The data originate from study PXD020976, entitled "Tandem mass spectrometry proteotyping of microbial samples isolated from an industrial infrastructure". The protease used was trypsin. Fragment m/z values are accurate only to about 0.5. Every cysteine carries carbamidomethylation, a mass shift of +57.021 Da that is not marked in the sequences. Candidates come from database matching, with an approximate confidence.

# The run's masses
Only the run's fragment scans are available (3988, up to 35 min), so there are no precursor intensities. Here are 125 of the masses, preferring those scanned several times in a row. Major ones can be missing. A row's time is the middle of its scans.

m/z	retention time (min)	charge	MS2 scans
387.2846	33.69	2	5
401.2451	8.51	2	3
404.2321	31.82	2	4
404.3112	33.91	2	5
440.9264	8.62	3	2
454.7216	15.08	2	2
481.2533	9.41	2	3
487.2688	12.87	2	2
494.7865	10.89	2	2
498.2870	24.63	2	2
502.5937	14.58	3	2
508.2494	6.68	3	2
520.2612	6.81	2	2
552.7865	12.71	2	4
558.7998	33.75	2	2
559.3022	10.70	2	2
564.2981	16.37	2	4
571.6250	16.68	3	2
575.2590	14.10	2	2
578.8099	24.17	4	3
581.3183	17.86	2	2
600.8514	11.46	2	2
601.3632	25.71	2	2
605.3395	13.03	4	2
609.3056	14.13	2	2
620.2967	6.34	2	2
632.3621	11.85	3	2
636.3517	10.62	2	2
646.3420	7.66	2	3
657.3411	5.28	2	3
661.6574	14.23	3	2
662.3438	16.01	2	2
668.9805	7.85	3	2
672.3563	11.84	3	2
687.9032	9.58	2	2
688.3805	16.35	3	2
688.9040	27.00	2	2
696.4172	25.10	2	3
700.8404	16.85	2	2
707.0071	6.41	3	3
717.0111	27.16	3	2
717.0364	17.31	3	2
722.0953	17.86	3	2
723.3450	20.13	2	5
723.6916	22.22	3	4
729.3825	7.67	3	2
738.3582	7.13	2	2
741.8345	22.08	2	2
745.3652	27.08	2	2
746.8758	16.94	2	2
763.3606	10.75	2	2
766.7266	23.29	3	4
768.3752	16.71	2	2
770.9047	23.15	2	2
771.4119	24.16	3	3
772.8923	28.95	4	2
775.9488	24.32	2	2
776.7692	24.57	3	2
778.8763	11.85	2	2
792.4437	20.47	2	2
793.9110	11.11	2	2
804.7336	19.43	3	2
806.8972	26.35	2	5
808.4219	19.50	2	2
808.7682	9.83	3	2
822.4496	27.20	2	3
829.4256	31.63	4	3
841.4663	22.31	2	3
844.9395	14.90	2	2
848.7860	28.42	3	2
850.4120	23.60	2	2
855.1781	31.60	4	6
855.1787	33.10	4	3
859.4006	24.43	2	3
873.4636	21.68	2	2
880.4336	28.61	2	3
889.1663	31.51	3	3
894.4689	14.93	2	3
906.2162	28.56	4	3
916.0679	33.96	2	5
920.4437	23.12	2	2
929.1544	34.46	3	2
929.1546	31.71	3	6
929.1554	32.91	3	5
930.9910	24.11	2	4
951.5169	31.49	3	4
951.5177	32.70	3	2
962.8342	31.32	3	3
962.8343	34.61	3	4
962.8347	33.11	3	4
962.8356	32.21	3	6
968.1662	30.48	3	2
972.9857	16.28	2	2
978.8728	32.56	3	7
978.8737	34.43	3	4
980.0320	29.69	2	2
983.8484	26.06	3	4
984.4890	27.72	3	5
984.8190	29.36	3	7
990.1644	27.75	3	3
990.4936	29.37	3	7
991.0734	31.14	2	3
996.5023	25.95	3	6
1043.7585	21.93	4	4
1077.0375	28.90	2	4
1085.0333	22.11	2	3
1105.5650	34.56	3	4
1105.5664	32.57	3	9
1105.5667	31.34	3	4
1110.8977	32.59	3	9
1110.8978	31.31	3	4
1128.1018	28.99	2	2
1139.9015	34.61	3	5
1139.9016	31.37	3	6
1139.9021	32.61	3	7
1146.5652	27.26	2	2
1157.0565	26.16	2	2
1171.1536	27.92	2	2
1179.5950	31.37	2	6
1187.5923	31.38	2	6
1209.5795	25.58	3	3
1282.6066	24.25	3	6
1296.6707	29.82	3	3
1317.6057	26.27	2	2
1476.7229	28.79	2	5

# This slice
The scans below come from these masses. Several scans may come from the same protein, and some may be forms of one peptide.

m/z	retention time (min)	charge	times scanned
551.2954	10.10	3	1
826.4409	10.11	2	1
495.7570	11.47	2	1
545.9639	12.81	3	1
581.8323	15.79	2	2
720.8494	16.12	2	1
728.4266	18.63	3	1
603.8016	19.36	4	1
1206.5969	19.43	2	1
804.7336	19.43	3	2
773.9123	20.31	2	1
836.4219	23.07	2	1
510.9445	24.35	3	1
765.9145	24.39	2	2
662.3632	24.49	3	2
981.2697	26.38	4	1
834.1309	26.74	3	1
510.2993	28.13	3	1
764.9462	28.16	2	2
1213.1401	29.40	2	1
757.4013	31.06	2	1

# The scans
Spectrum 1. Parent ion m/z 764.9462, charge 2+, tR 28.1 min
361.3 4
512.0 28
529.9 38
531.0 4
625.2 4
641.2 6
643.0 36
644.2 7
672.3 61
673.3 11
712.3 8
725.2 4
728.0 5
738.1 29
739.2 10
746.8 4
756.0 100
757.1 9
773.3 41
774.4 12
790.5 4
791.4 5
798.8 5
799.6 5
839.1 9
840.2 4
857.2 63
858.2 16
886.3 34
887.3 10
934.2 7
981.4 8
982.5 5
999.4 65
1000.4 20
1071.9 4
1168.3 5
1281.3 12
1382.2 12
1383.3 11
Peak annotations: y6 (672.3); y7 +T (773.3); y8 +L (886.3); y9 +L (999.4); b5 (529.9); b6 +L (643.0); b8 +LT (857.2); b11 +PTL (1168.3); b12 +L (1281.3); y9-H2O (981.4); b5-H2O (512.0); b6-H2O (625.2); b7-H2O (738.1); b8-H2O (839.1); precursor-H2O^2 (756.0); b5 isotope (531.0); b6 isotope (644.2); y6 isotope (673.3); b7-H2O isotope (739.2); y7 isotope (774.4); b8-H2O isotope (840.2); b8 isotope (858.2); y8 isotope (887.3); y9-H2O isotope (982.5); y9 isotope (1000.4)
Candidates:
- DVDTVLLTPTLLTK (99%)
Source protein: D-xylose-binding periplasmic protein (xylF, A0A1C0XEN6, Ralstonia pickettii)

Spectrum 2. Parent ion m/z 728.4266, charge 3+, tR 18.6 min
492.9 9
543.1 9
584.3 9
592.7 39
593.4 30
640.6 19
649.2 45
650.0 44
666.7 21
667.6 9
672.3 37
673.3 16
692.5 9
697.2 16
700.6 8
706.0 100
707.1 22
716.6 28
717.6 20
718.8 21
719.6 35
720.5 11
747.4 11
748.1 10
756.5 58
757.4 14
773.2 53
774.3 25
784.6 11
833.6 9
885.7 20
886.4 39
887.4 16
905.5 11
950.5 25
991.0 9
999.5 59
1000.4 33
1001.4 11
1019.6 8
Relative to scan 1, this peptide measures about 654.38 Da heavier. Shared peaks include that scan's y6, y7, y8 and y9.
Peak annotations: y6 (672.3); y7 +T (773.2); y8 +L (886.4); y9 +L (999.5); b9^2 (492.9); b10^2 +T (543.1); b11^2 +V (592.7); b12^2 +L (649.2); b13^2 +L (706.0); b14^2 +T (756.5); b14-H2O^2 (747.4); y6 isotope (673.3); y7 isotope (774.3); y8 isotope (887.4); y9 isotope (1000.4)
Candidates:
- LNNGKKDVDTVLLTPTLLTK (90%)
Source protein: D-xylose-binding periplasmic protein (xylF, A0A1C0XEN6, Ralstonia pickettii)

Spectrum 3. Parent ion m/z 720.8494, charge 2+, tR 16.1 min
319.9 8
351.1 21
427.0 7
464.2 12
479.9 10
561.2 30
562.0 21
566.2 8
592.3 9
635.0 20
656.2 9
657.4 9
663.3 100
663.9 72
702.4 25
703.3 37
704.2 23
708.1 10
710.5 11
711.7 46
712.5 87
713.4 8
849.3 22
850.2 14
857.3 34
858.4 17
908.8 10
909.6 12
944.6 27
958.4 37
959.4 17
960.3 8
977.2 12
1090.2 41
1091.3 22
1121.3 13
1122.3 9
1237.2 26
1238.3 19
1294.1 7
Peak annotations: y3 +FGK (351.1); y4 +I (464.2); y5 +Q (592.3); y7 +HQ (857.3); y8 +T (958.4); y8^2 (479.9); y9^2 +Y (561.2); y10^2 +F (635.0); y11^2 +G (663.3); b3 +DGF (319.9); b7 (849.3); b8 +Q (977.2); b9 +I (1090.2); b5-H2O (566.2); y6-NH3 or b6-H2O (703.3); precursor-H2O^2 (711.7); b7 isotope (850.2); y7 isotope (858.4); y8 isotope (959.4); b9 isotope (1091.3)
Candidates:
- DGFYTHQQIFGK (99%)
Source protein: D-xylose-binding periplasmic protein (xylF, A0A1C0XEN6, Ralstonia pickettii)

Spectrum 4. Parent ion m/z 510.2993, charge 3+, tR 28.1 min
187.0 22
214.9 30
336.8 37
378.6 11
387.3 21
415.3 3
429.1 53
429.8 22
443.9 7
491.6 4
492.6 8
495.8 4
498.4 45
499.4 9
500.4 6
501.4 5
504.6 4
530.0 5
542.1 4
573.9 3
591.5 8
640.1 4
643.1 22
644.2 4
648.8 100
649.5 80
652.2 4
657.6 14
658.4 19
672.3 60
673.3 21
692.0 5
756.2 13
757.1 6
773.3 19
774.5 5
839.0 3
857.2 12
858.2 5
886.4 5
Same neutral mass as scan 1, in a different charge state and at about the same time. Shared peaks include that scan's b5, b6, b8, y6, y7 and y8.
Peak annotations: y6 (672.3); y6^2 (336.8); y7 +T (773.3); y7^2 (387.3); y8 +L (886.4); y8^2 (443.9); y12^2 (657.6); b2 +DV (214.9); b5 +DTV (530.0); b6 +L (643.1); b7 +L (756.2); b8 +T (857.2); b8^2 (429.1); b13^2 (692.0); y12-H2O^2 (648.8); a2 (187.0); b6 isotope (644.2); y6 isotope (673.3); b7 isotope (757.1); y7 isotope (774.5); b8 isotope (858.2)
Candidates:
- DVDTVLLTPTLLTK (90%)
Source protein: D-xylose-binding periplasmic protein (xylF, A0A1C0XEN6, Ralstonia pickettii)

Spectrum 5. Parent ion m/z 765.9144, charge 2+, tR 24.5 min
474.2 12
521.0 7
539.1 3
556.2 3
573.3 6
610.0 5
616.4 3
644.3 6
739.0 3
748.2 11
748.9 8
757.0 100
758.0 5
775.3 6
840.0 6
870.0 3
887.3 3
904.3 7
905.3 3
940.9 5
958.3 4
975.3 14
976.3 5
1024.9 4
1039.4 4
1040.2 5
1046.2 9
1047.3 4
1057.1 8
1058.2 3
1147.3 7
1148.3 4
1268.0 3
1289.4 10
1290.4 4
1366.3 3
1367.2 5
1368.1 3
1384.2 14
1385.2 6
Peak annotations: y4 (474.2); y5 +V (573.3); y6 +A (644.3); y7 +M (775.3); y8 +E (904.3); y9 +A (975.3); y10 +A (1046.2); y11 +T (1147.3); y13 +AA (1289.4); b11 (1057.1); b6-NH3 (539.1); b8-NH3 (739.0); b11-H2O (1039.4); b11-NH3 (1040.2); precursor-H2O^2 (757.0); y8 isotope (905.3); y9 isotope (976.3); y10 isotope (1047.3); b11 isotope (1058.2); y11 isotope (1148.3); y13 isotope (1290.4)
Candidates:
- QIAATAAEMAVDLVK (99%)
Source protein: D-xylose-binding periplasmic protein (xylF, A0A1C0XEN6, Ralstonia pickettii)

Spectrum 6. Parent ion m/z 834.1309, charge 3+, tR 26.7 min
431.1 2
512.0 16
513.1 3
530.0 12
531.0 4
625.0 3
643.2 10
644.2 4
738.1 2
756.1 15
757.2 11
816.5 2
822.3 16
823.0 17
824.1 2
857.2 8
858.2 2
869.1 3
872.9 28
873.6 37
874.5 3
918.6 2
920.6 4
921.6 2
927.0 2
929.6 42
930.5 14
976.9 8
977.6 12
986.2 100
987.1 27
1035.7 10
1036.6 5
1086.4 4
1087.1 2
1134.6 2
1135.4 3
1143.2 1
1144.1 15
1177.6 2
Compared with scan 4, this peptide measures about 971.49 Da heavier. The peaks in common include that scan's b5, b6 and b7. Moved by the same mass, divided by the ion's charge: that scan's y6^2 to 822.3 (y15^2 here), y7^2 to 872.9 (y16^2 here), y8^2 to 929.6 (y17^2 here).
Peak annotations: y15^2 (822.3); y16^2 +T (872.9); y17^2 +L (929.6); y18^2 +L (986.2); y19^2 +V (1035.7); y20^2 +T (1086.4); y21^2 +D (1144.1); b4 (431.1); b5 +V (530.0); b6 +L (643.2); b7 +L (756.1); b17^2 (927.0); y18-H2O^2 (976.9); b5-H2O (512.0); b6-H2O (625.0); b7-H2O (738.1); b5-H2O isotope (513.1); b5 isotope (531.0); b6 isotope (644.2)
Candidates:
- DVDTVLLTPTLLTKDNLDSTVVK (90%)
Source protein: D-xylose-binding periplasmic protein (xylF, A0A1C0XEN6, Ralstonia pickettii)

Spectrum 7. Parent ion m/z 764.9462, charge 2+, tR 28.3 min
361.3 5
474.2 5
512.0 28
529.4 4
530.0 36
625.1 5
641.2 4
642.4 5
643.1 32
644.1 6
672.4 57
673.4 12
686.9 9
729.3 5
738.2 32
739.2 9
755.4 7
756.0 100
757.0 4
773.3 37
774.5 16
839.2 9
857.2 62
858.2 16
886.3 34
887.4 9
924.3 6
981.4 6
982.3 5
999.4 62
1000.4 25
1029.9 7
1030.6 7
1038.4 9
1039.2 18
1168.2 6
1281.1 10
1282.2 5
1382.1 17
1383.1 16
The same precursor as scan 1 and at about the same time. The peaks in common include scan 1's b5, b6, b8, b11, y6, y7, y8 and y9.
Peak annotations: y4 (474.2); y6 +PT (672.4); y7 +T (773.3); y8 +L (886.3); y9 +L (999.4); b5 (530.0); b6 +L (643.1); b8 +LT (857.2); b11 +PTL (1168.2); y7-H2O (755.4); y9-H2O (981.4); b5-H2O (512.0); b6-H2O (625.1); b7-H2O (738.2); b8-H2O (839.2); precursor-H2O^2 (756.0); b6 isotope (644.1); y6 isotope (673.4); b7-H2O isotope (739.2); y7 isotope (774.5); b8 isotope (858.2); y8 isotope (887.4); y9 isotope (1000.4)
Candidates:
- DVDTVLLTPTLLTK (99%)
Source protein: D-xylose-binding periplasmic protein (xylF, A0A1C0XEN6, Ralstonia pickettii)

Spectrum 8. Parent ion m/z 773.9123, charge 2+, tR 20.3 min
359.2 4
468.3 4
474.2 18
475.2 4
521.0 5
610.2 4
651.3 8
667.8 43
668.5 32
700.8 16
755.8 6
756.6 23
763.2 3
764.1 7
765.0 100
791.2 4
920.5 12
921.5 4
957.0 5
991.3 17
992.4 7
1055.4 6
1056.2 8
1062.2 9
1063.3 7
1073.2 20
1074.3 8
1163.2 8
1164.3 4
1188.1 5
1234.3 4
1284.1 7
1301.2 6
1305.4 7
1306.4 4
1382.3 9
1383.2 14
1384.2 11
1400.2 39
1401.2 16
Against scan 5, the neutral mass is about 16.00 Da heavier. Recurring here: that scan's y4. Moved by the same mass: that scan's b11 to 1073.2, y7 to 791.2, y8 to 920.5, y9 to 991.3, y10 to 1062.2.
Peak annotations: y3 +LVK (359.2); y4 +D (474.2); y7 +M[Oxidation]AV (791.2); y8 +E (920.5); y9 +A (991.3); y10 +A (1062.2); y11 +T (1163.2); y12 +A (1234.3); y13 +A (1305.4); b11 (1073.2); b12 +D (1188.1); b14 +LV (1400.2); y14-H2O^2 (700.8); b7-NH3 (610.2); b11-H2O (1055.4); b11-NH3 (1056.2); b14-H2O (1382.3); precursor-H2O^2 (765.0); y4 isotope (475.2); y8 isotope (921.5); y9 isotope (992.4); y10 isotope (1063.3); b11 isotope (1074.3); y11 isotope (1164.3); y13 isotope (1306.4); b14 isotope (1401.2)
Candidates:
- QIAATAAEM[Oxidation]AVDLVK (99%)
Source protein: D-xylose-binding periplasmic protein (xylF, A0A1C0XEN6, Ralstonia pickettii)

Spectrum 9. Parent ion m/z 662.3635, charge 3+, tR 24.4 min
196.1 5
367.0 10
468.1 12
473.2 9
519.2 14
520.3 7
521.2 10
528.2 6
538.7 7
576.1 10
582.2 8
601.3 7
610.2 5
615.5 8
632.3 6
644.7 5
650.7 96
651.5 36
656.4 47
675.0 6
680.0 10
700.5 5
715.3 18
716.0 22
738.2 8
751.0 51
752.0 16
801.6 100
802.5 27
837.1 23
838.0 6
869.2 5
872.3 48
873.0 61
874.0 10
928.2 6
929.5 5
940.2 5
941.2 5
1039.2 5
Peak annotations: y5 (473.2); y6 +K (601.3); y7 +V (700.5); y12^2 (615.5); y13^2 +E (680.0); y14^2 +A (715.3); y15^2 +A (751.0); y16^2 +T (801.6); y17^2 +A (837.1); y18^2 +A (872.3); y18^3 (582.2); b5-NH3 (468.1); b7-NH3 (610.2); b8-H2O (738.2); y11^3 or b4-NH3 (367.0); precursor-H2O^3 (656.4)
Candidates:
- QIAATAAEMAVDLVKGTAPK (99%)
Source protein: D-xylose-binding periplasmic protein (xylF, A0A1C0XEN6, Ralstonia pickettii)

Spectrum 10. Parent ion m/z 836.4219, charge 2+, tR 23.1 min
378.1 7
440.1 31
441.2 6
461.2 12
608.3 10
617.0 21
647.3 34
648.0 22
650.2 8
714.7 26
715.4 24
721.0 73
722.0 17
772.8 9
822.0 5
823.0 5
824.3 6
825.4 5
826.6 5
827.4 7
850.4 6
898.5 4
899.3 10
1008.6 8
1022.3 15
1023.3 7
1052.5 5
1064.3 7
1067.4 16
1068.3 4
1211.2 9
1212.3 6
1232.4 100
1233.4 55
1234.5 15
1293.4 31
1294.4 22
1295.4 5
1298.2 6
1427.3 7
Peak annotations: y4 (461.2); y5 +F (608.3); y6 +L (721.0); y7 +E (850.4); y9 +GD (1022.3); y11 +PL (1232.4); y11^2 (617.0); y13^2 +PV (714.7); y14^2 +D (772.8); b5 (440.1); b7 +PL (650.2); b9 +GD (822.0); b11 +EL (1064.3); b12 +F (1211.2); precursor-H2O^2 (827.4); b5 isotope (441.2); y6 isotope (722.0); y9 isotope (1023.3); b12 isotope (1212.3); y11 isotope (1233.4)
Candidates:
- AGDPVPLGDELFTQGR (99%)
Source protein: Protein translocase subunit SecD (secD, A0A2P4RE58, Ralstonia pickettii)

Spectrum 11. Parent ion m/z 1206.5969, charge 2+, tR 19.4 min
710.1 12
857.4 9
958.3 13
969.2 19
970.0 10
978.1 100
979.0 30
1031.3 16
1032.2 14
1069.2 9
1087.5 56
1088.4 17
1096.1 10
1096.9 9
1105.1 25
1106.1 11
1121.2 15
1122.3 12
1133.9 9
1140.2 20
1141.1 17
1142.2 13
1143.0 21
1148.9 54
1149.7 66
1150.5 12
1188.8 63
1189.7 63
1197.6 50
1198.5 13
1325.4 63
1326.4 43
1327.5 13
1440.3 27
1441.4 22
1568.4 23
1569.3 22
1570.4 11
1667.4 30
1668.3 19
Compared with scan 3, the neutral mass is about 971.49 Da heavier. Shared peaks include scan 3's y7 and y8. Shifted by that mass, divided by the ion's charge: that scan's y11^2 to 1148.9 (y20^2 here).
Peak annotations: y7 (857.4); y8 +T (958.3); y9 +Y (1121.2); y11 +GF (1325.4); y12 +D (1440.3); y13 +K (1568.4); y14 +V (1667.4); y17^2 +STV (978.1); y20^2 +NLD (1148.9); b18^2 (1031.3); b10-H2O (1069.2); precursor-H2O^2 (1197.6); y9 isotope (1122.3); y11 isotope (1326.4); y12 isotope (1441.4); y13 isotope (1569.3); y14 isotope (1668.3)
Candidates:
- DNLDSTVVKDGFYTHQQIFGK (99%)
Source protein: D-xylose-binding periplasmic protein (xylF, A0A1C0XEN6, Ralstonia pickettii)

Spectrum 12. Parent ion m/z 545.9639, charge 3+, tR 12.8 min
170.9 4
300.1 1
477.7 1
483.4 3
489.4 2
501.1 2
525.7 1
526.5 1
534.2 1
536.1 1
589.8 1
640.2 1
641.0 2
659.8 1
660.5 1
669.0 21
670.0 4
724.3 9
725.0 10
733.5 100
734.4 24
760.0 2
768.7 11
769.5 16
Peak annotations: y12^2 (669.0); y13^2 +E (733.5); y14^2 +A (768.7); b2 +VA (170.9); y13-H2O^2 (724.3); y13-H2O^3 (483.4)
Candidates:
- VAEGTQAMTVYKPIK (90%)
Source protein: D-xylose-binding periplasmic protein (xylF, A0A1C0XEN6, Ralstonia pickettii)

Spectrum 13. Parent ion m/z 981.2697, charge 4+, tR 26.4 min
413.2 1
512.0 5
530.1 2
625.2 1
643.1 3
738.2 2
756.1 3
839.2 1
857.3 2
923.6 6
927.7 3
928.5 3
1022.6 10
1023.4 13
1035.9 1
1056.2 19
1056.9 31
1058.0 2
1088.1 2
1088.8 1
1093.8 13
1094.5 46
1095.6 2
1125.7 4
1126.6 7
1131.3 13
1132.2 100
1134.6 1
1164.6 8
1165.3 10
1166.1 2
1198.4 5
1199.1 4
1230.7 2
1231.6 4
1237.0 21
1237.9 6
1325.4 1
Peak annotations: y28^3 (1056.2); y31^3 +VLL (1164.6); y33^3 +DT (1237.0); b5 (530.1); b6 +L (643.1); b14^2 (756.1); y27^3 or b28^3 (1022.6)
Candidates:
- DVDTVLLTPTLLTKDNLDSTVVKDGFYTHQQIFGK (90%)
Source protein: D-xylose-binding periplasmic protein (xylF, A0A1C0XEN6, Ralstonia pickettii)

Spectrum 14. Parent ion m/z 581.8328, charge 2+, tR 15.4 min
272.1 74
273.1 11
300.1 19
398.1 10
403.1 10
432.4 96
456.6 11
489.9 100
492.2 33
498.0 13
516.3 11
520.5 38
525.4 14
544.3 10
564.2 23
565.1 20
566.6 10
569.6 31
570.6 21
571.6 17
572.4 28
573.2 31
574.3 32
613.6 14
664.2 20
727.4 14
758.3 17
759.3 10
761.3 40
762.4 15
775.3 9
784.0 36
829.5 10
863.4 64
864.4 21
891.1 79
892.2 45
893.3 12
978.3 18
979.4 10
Peak annotations: y8 (863.4); y8^2 (432.4); y9^2 +D (489.9); y10^2 +A (525.4); b3 +LAD (300.1); y10-H2O^2 (516.3); b8-NH3 (775.3); y2 or a3 (272.1); b6-H2O or y5-NH3 (564.2); y8 isotope (864.4)
Candidates:
- LADPNAPLVPR (90%)
Source protein: Protein translocase subunit SecD (secD, A0A2P4RE58, Ralstonia pickettii)

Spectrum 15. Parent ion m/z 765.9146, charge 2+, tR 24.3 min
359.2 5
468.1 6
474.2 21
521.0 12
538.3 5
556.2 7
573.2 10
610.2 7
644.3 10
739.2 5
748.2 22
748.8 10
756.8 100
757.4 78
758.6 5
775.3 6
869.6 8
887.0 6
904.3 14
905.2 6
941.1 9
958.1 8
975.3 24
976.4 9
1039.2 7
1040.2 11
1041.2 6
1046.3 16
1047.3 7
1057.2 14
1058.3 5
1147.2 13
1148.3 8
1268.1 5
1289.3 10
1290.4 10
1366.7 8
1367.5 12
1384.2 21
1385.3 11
Same precursor as scan 5 and at about the same time. Recurring here: that scan's y5, y6, y7, y8, y9, y10, y11 and y13.
Peak annotations: y3 +LVK (359.2); y4 +D (474.2); y5 +V (573.2); y6 +A (644.3); y7 +M (775.3); y8 +E (904.3); y9 +A (975.3); y10 +A (1046.3); y11 +T (1147.2); y13 +AA (1289.3); b10 (958.1); b11 +V (1057.2); b5-NH3 (468.1); b6-H2O (538.3); b7-NH3 (610.2); b8-NH3 (739.2); b10-NH3 (941.1); b11-H2O (1039.2); b11-NH3 (1040.2); b14-H2O (1366.7); b14-NH3 (1367.5); precursor-H2O^2 (756.8); y8 isotope (905.2); y9 isotope (976.4); b11-NH3 isotope (1041.2); y10 isotope (1047.3); b11 isotope (1058.3); y11 isotope (1148.3); y13 isotope (1290.4)
Candidates:
- QIAATAAEMAVDLVK (99%)
Source protein: D-xylose-binding periplasmic protein (xylF, A0A1C0XEN6, Ralstonia pickettii)

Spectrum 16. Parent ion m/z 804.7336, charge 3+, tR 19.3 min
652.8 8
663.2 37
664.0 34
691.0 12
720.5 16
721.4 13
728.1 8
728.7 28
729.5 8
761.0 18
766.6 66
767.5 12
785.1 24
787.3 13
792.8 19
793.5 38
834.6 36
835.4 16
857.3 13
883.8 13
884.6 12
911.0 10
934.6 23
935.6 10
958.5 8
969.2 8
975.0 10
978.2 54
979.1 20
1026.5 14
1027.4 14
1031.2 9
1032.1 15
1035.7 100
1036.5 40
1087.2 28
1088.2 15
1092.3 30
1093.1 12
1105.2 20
Same neutral mass as scan 11, in a different charge state and at about the same time. Recurring here: that scan's y7, y8 and y17^2.
Peak annotations: y7 (857.3); y8 +T (958.5); y11^2 +GFY (663.2); y13^2 +KD (785.1); y14^2 +V (834.6); y15^2 +V (883.8); y16^2 +T (934.6); y17^2 +S (978.2); y18^2 +D (1035.7); y19^2 +L (1092.3); y20^3 +N (766.6); b16^2 (911.0); b17^2 +Q (975.0); b19^2 +IF (1105.2); y6 or y12^2 (720.5); b13^2 or b7-NH3 (728.1)
Candidates:
- DNLDSTVVKDGFYTHQQIFGK (99%)
Source protein: D-xylose-binding periplasmic protein (xylF, A0A1C0XEN6, Ralstonia pickettii)

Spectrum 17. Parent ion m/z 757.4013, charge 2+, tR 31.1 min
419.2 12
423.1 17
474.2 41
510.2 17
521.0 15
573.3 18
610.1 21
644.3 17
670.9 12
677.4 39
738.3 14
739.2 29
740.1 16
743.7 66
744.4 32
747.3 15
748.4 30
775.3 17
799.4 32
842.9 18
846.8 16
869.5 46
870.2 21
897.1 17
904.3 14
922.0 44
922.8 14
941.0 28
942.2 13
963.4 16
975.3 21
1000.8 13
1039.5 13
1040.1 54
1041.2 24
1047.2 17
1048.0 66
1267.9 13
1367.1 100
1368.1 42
Against scan 5, the neutral mass is about 17.03 Da lighter. Recurring here: that scan's y4, y5, y6, y7, y8 and y9.
Peak annotations: y4 (474.2); y5 +V (573.3); y6 +A (644.3); y7 +M (775.3); y8 +E (904.3); y9 +A (975.3); b7 (610.1); b8 +E (739.2); b9 +M (870.2); b10 +A (941.0); b6-H2O (521.0); precursor-H2O^2 (748.4); b8 isotope (740.1); b10 isotope (942.2)
Candidates:
- [Gln->pyro-Glu]-QIAATAAEMAVDLVK (99%)
Source protein: D-xylose-binding periplasmic protein (xylF, A0A1C0XEN6, Ralstonia pickettii)

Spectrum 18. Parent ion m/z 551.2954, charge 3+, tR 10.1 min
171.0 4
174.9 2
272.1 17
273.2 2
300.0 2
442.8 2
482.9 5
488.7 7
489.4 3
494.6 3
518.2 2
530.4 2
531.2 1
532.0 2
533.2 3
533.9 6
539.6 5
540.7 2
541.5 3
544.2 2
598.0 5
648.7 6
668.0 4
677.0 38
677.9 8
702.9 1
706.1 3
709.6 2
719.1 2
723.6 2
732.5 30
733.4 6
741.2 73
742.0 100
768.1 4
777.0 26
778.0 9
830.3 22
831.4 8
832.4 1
Relative to scan 12, the neutral mass is about 15.99 Da heavier. Shared peaks include that scan's b2. Shifted by that mass, divided by the ion's charge: that scan's y12^2 to 677.0, y13^2 to 741.2, y14^2 to 777.0.
Peak annotations: y9^2 (533.9); y10^2 +Q (598.0); y12^2 +GT (677.0); y13^2 +E (741.2); y14^2 +A (777.0); b2 +VA (171.0); b3 +E (300.0); y12-H2O^2 (668.0); y13-H2O^2 (732.5); y14-H2O^2 (768.1); a3 (272.1)
Candidates:
- VAEGTQAM[Oxidation]TVYKPIK (90%)
Source protein: D-xylose-binding periplasmic protein (xylF, A0A1C0XEN6, Ralstonia pickettii)

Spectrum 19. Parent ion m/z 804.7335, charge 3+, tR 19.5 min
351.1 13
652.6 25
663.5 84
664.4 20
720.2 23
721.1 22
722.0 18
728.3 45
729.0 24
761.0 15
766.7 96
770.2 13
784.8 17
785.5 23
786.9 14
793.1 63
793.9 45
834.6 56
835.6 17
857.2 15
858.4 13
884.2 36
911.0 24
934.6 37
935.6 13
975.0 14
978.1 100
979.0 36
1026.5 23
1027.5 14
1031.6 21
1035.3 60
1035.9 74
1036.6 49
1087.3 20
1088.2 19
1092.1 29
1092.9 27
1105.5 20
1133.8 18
The same precursor as scan 16 and at about the same time. Recurring here: that scan's y13^2, y14^2, y15^2, y16^2, y17^2, y18^2, y19^2 and y20^3.
Peak annotations: y3 +FGK (351.1); y7 (857.2); y11^2 (663.5); y13^2 +KD (784.8); y14^2 +V (834.6); y15^2 +V (884.2); y16^2 +T (934.6); y17^2 +S (978.1); y17^3 (652.6); y18^2 +D (1035.9); y19^2 +L (1092.1); y20^3 +N (766.7); b16^2 (911.0); b17^2 +Q (975.0); b18^2 +I (1031.6); b20^2 +FG (1133.8); y18-H2O^2 (1026.5)
Candidates:
- DNLDSTVVKDGFYTHQQIFGK (99%)
Source protein: D-xylose-binding periplasmic protein (xylF, A0A1C0XEN6, Ralstonia pickettii)

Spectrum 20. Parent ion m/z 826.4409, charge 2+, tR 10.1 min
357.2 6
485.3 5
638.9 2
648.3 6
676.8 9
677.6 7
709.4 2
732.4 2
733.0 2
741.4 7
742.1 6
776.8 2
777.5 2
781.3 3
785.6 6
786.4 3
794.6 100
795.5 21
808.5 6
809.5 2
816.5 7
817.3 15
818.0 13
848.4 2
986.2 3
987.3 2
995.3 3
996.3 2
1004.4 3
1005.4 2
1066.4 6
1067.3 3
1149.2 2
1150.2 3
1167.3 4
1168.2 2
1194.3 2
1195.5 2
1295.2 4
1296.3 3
Same neutral mass as scan 18, at another charge and at about the same time. The peaks in common include scan 18's y12^2, y13^2 and y14^2.
Peak annotations: y4 (485.3); y7 +TVY (848.4); y8 +M[Oxidation] (995.3); y9 +A (1066.4); y12^2 +GTQ (676.8); y13^2 +E (741.4); y14^2 +A (776.8); b10 (1004.4); b11 +Y (1167.3); b11-NH3 (1150.2); precursor-H2O^2 (817.3); y8 isotope (996.3); b10 isotope (1005.4); y9 isotope (1067.3); b11 isotope (1168.2)
Candidates:
- VAEGTQAM[Oxidation]TVYKPIK (99%)
Source protein: D-xylose-binding periplasmic protein (xylF, A0A1C0XEN6, Ralstonia pickettii)

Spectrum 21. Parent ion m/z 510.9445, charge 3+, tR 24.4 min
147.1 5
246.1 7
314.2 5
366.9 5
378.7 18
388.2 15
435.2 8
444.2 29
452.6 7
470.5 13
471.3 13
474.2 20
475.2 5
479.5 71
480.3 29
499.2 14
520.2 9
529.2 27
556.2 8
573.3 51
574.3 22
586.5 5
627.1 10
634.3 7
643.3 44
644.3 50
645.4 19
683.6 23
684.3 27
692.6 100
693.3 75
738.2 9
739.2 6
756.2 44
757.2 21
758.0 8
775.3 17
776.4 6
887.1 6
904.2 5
The same neutral mass as scan 5, at another charge and at about the same time. Shared peaks include that scan's y4, y5, y6, y7 and y8.
Peak annotations: y1 +K (147.1); y2 +V (246.1); y4 +DL (474.2); y5 +V (573.3); y6 +A (644.3); y7 +M (775.3); y7^2 (388.2); y8 +E (904.2); y8^2 (452.6); b6 (556.2); b7 +A (627.1); b7^2 (314.2); b8 +E (756.2); b8^2 (378.7); b9 +M (887.1); b10^2 +A (479.5); b11^2 +V (529.2); b12^2 +D (586.5); b13^2 +L (643.3); b14^2 +V (692.6); b8-H2O (738.2); b9-H2O^2 (435.2); b10-H2O^2 (470.5); b11-H2O^2 (520.2); b13-H2O^2 (634.3); y4 isotope (475.2); b8 isotope (757.2); y7 isotope (776.4)
Candidates:
- QIAATAAEMAVDLVK (99%)
Source protein: D-xylose-binding periplasmic protein (xylF, A0A1C0XEN6, Ralstonia pickettii)

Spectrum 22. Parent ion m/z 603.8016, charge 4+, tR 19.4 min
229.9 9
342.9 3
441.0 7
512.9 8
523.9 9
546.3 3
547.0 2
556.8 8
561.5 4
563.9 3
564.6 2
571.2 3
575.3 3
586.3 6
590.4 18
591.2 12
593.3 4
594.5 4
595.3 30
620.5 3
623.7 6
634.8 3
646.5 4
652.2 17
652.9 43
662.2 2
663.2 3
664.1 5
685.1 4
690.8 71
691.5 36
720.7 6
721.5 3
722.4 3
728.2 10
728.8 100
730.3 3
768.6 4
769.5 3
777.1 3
Peak annotations: y13^3 (523.9); y18^3 (690.8); y19^3 +L (728.8); b4^2 (229.9); b13^2 (728.2)
Candidates:
- DNLDSTVVKDGFYTHQQIFGK (99%)
Source protein: D-xylose-binding periplasmic protein (xylF, A0A1C0XEN6, Ralstonia pickettii)

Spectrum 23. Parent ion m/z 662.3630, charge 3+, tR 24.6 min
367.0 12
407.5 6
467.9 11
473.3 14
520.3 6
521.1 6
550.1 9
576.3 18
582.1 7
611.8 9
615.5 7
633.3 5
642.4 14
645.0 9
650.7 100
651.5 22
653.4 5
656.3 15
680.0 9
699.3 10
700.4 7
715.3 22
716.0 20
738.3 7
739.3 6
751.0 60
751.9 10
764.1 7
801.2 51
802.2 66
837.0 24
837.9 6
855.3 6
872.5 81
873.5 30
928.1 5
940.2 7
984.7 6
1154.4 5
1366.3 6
The same precursor as scan 9 and at about the same time. Recurring here: scan 9's y12^2, y13^2, y14^2, y15^2, y16^2, y17^2, y18^2 and y18^3.
Peak annotations: y5 (473.3); y8^2 +LVK (407.5); y11^2 +AVD (550.1); y12^2 +M (615.5); y13^2 +E (680.0); y14^2 +A (715.3); y15^2 +A (751.0); y16^2 +T (801.2); y17^2 +A (837.0); y18^2 +A (872.5); y18^3 (582.1); b8-H2O (738.3); b11-H2O^2 (520.3); y11^3 or b4-NH3 (367.0); precursor-H2O^3 (656.3)
Candidates:
- QIAATAAEMAVDLVKGTAPK (99%)
Source protein: D-xylose-binding periplasmic protein (xylF, A0A1C0XEN6, Ralstonia pickettii)

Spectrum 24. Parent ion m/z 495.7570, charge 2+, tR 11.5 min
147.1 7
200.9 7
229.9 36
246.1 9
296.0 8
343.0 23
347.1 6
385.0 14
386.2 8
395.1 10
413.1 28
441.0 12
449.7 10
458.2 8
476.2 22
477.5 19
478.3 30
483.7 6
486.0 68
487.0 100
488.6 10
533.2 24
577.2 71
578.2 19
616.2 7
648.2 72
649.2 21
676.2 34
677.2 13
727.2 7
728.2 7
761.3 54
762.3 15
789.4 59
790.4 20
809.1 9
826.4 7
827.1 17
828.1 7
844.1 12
Peak annotations: y1 +K (147.1); y2 +V (246.1); y5 +STV (533.2); y6 +D (648.2); y7 +L (761.3); b2 +DN (229.9); b3 +L (343.0); b4 +D (458.2); b4-NH3 (441.0); b7-H2O (727.2); b7-NH3 (728.2); b8-H2O (826.4); precursor-H2O^2 (487.0); y6 isotope (649.2); y7 isotope (762.3)
Candidates:
- DNLDSTVVK (60%)
Source protein: D-xylose-binding periplasmic protein (xylF, A0A1C0XEN6, Ralstonia pickettii), if the peptide is right

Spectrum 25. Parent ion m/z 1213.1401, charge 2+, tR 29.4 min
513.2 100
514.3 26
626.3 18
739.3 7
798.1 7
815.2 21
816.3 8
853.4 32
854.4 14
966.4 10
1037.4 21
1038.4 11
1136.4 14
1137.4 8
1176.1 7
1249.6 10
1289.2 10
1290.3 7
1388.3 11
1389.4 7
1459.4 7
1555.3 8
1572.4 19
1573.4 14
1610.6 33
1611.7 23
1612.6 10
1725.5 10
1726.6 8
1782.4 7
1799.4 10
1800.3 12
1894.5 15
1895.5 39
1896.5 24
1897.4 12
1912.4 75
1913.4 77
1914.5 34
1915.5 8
Peak annotations: y5 (513.2); y6 +L (626.3); y7 +L (739.3); y8 +N (853.4); y9 +L (966.4); y10 +A (1037.4); y11 +V (1136.4); y12 +I (1249.6); y15 +PTY (1610.6); b8 (815.2); b12 (1289.2); b13 +V (1388.3); b14 +A (1459.4); b8-NH3 (798.1); y5 isotope (514.3); b8 isotope (816.3); y8 isotope (854.4); y10 isotope (1038.4); y11 isotope (1137.4); b12 isotope (1290.3); b13 isotope (1389.4); y15 isotope (1611.7)
Candidates:
- GLNTDQADPTYIVALNLLPGSPR (90%)
Source protein: Protein translocase subunit SecD (secD, A0A2P4RE58, Ralstonia pickettii)

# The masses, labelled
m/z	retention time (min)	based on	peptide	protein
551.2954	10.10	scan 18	VAEGTQAM[Oxidation]TVYKPIK	xylF
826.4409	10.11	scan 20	VAEGTQAM[Oxidation]TVYKPIK	xylF
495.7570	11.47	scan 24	DNLDSTVVK (uncertain)	xylF, if the peptide is right
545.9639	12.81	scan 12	VAEGTQAMTVYKPIK	xylF
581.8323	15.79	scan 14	LADPNAPLVPR	secD
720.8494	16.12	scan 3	DGFYTHQQIFGK	xylF
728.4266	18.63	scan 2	LNNGKKDVDTVLLTPTLLTK	xylF
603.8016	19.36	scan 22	DNLDSTVVKDGFYTHQQIFGK	xylF
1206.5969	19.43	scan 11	DNLDSTVVKDGFYTHQQIFGK	xylF
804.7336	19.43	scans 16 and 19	DNLDSTVVKDGFYTHQQIFGK	xylF
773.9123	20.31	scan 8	QIAATAAEM[Oxidation]AVDLVK	xylF
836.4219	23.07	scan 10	AGDPVPLGDELFTQGR	secD
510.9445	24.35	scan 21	QIAATAAEMAVDLVK	xylF
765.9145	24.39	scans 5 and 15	QIAATAAEMAVDLVK	xylF
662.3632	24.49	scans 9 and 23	QIAATAAEMAVDLVKGTAPK	xylF
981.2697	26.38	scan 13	DVDTVLLTPTLLTKDNLDSTVVKDGFYTHQQIFGK	xylF
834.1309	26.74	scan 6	DVDTVLLTPTLLTKDNLDSTVVK	xylF
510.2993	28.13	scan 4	DVDTVLLTPTLLTK	xylF
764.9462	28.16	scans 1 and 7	DVDTVLLTPTLLTK	xylF
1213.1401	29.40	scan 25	GLNTDQADPTYIVALNLLPGSPR	secD
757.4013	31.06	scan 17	[Gln->pyro-Glu]-QIAATAAEMAVDLVK	xylF

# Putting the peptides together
- Scans 1, 2, 3, 4, 5, 6, 7, 8, 9, 11, 12, 13, 15, 16, 17, 18, 19, 20, 21, 22 and 23: 9 peptides of D-xylose-binding periplasmic protein (xylF, A0A1C0XEN6, Ralstonia pickettii). These scans cover residues 257-291 and 296-336 of its 336 residues. Scan 24 may belong here too.
- Scans 10, 14 and 25: 3 peptides of Protein translocase subunit SecD (secD, A0A2P4RE58, Ralstonia pickettii). These scans cover residues 98-120 and 296-322 of its 629 residues.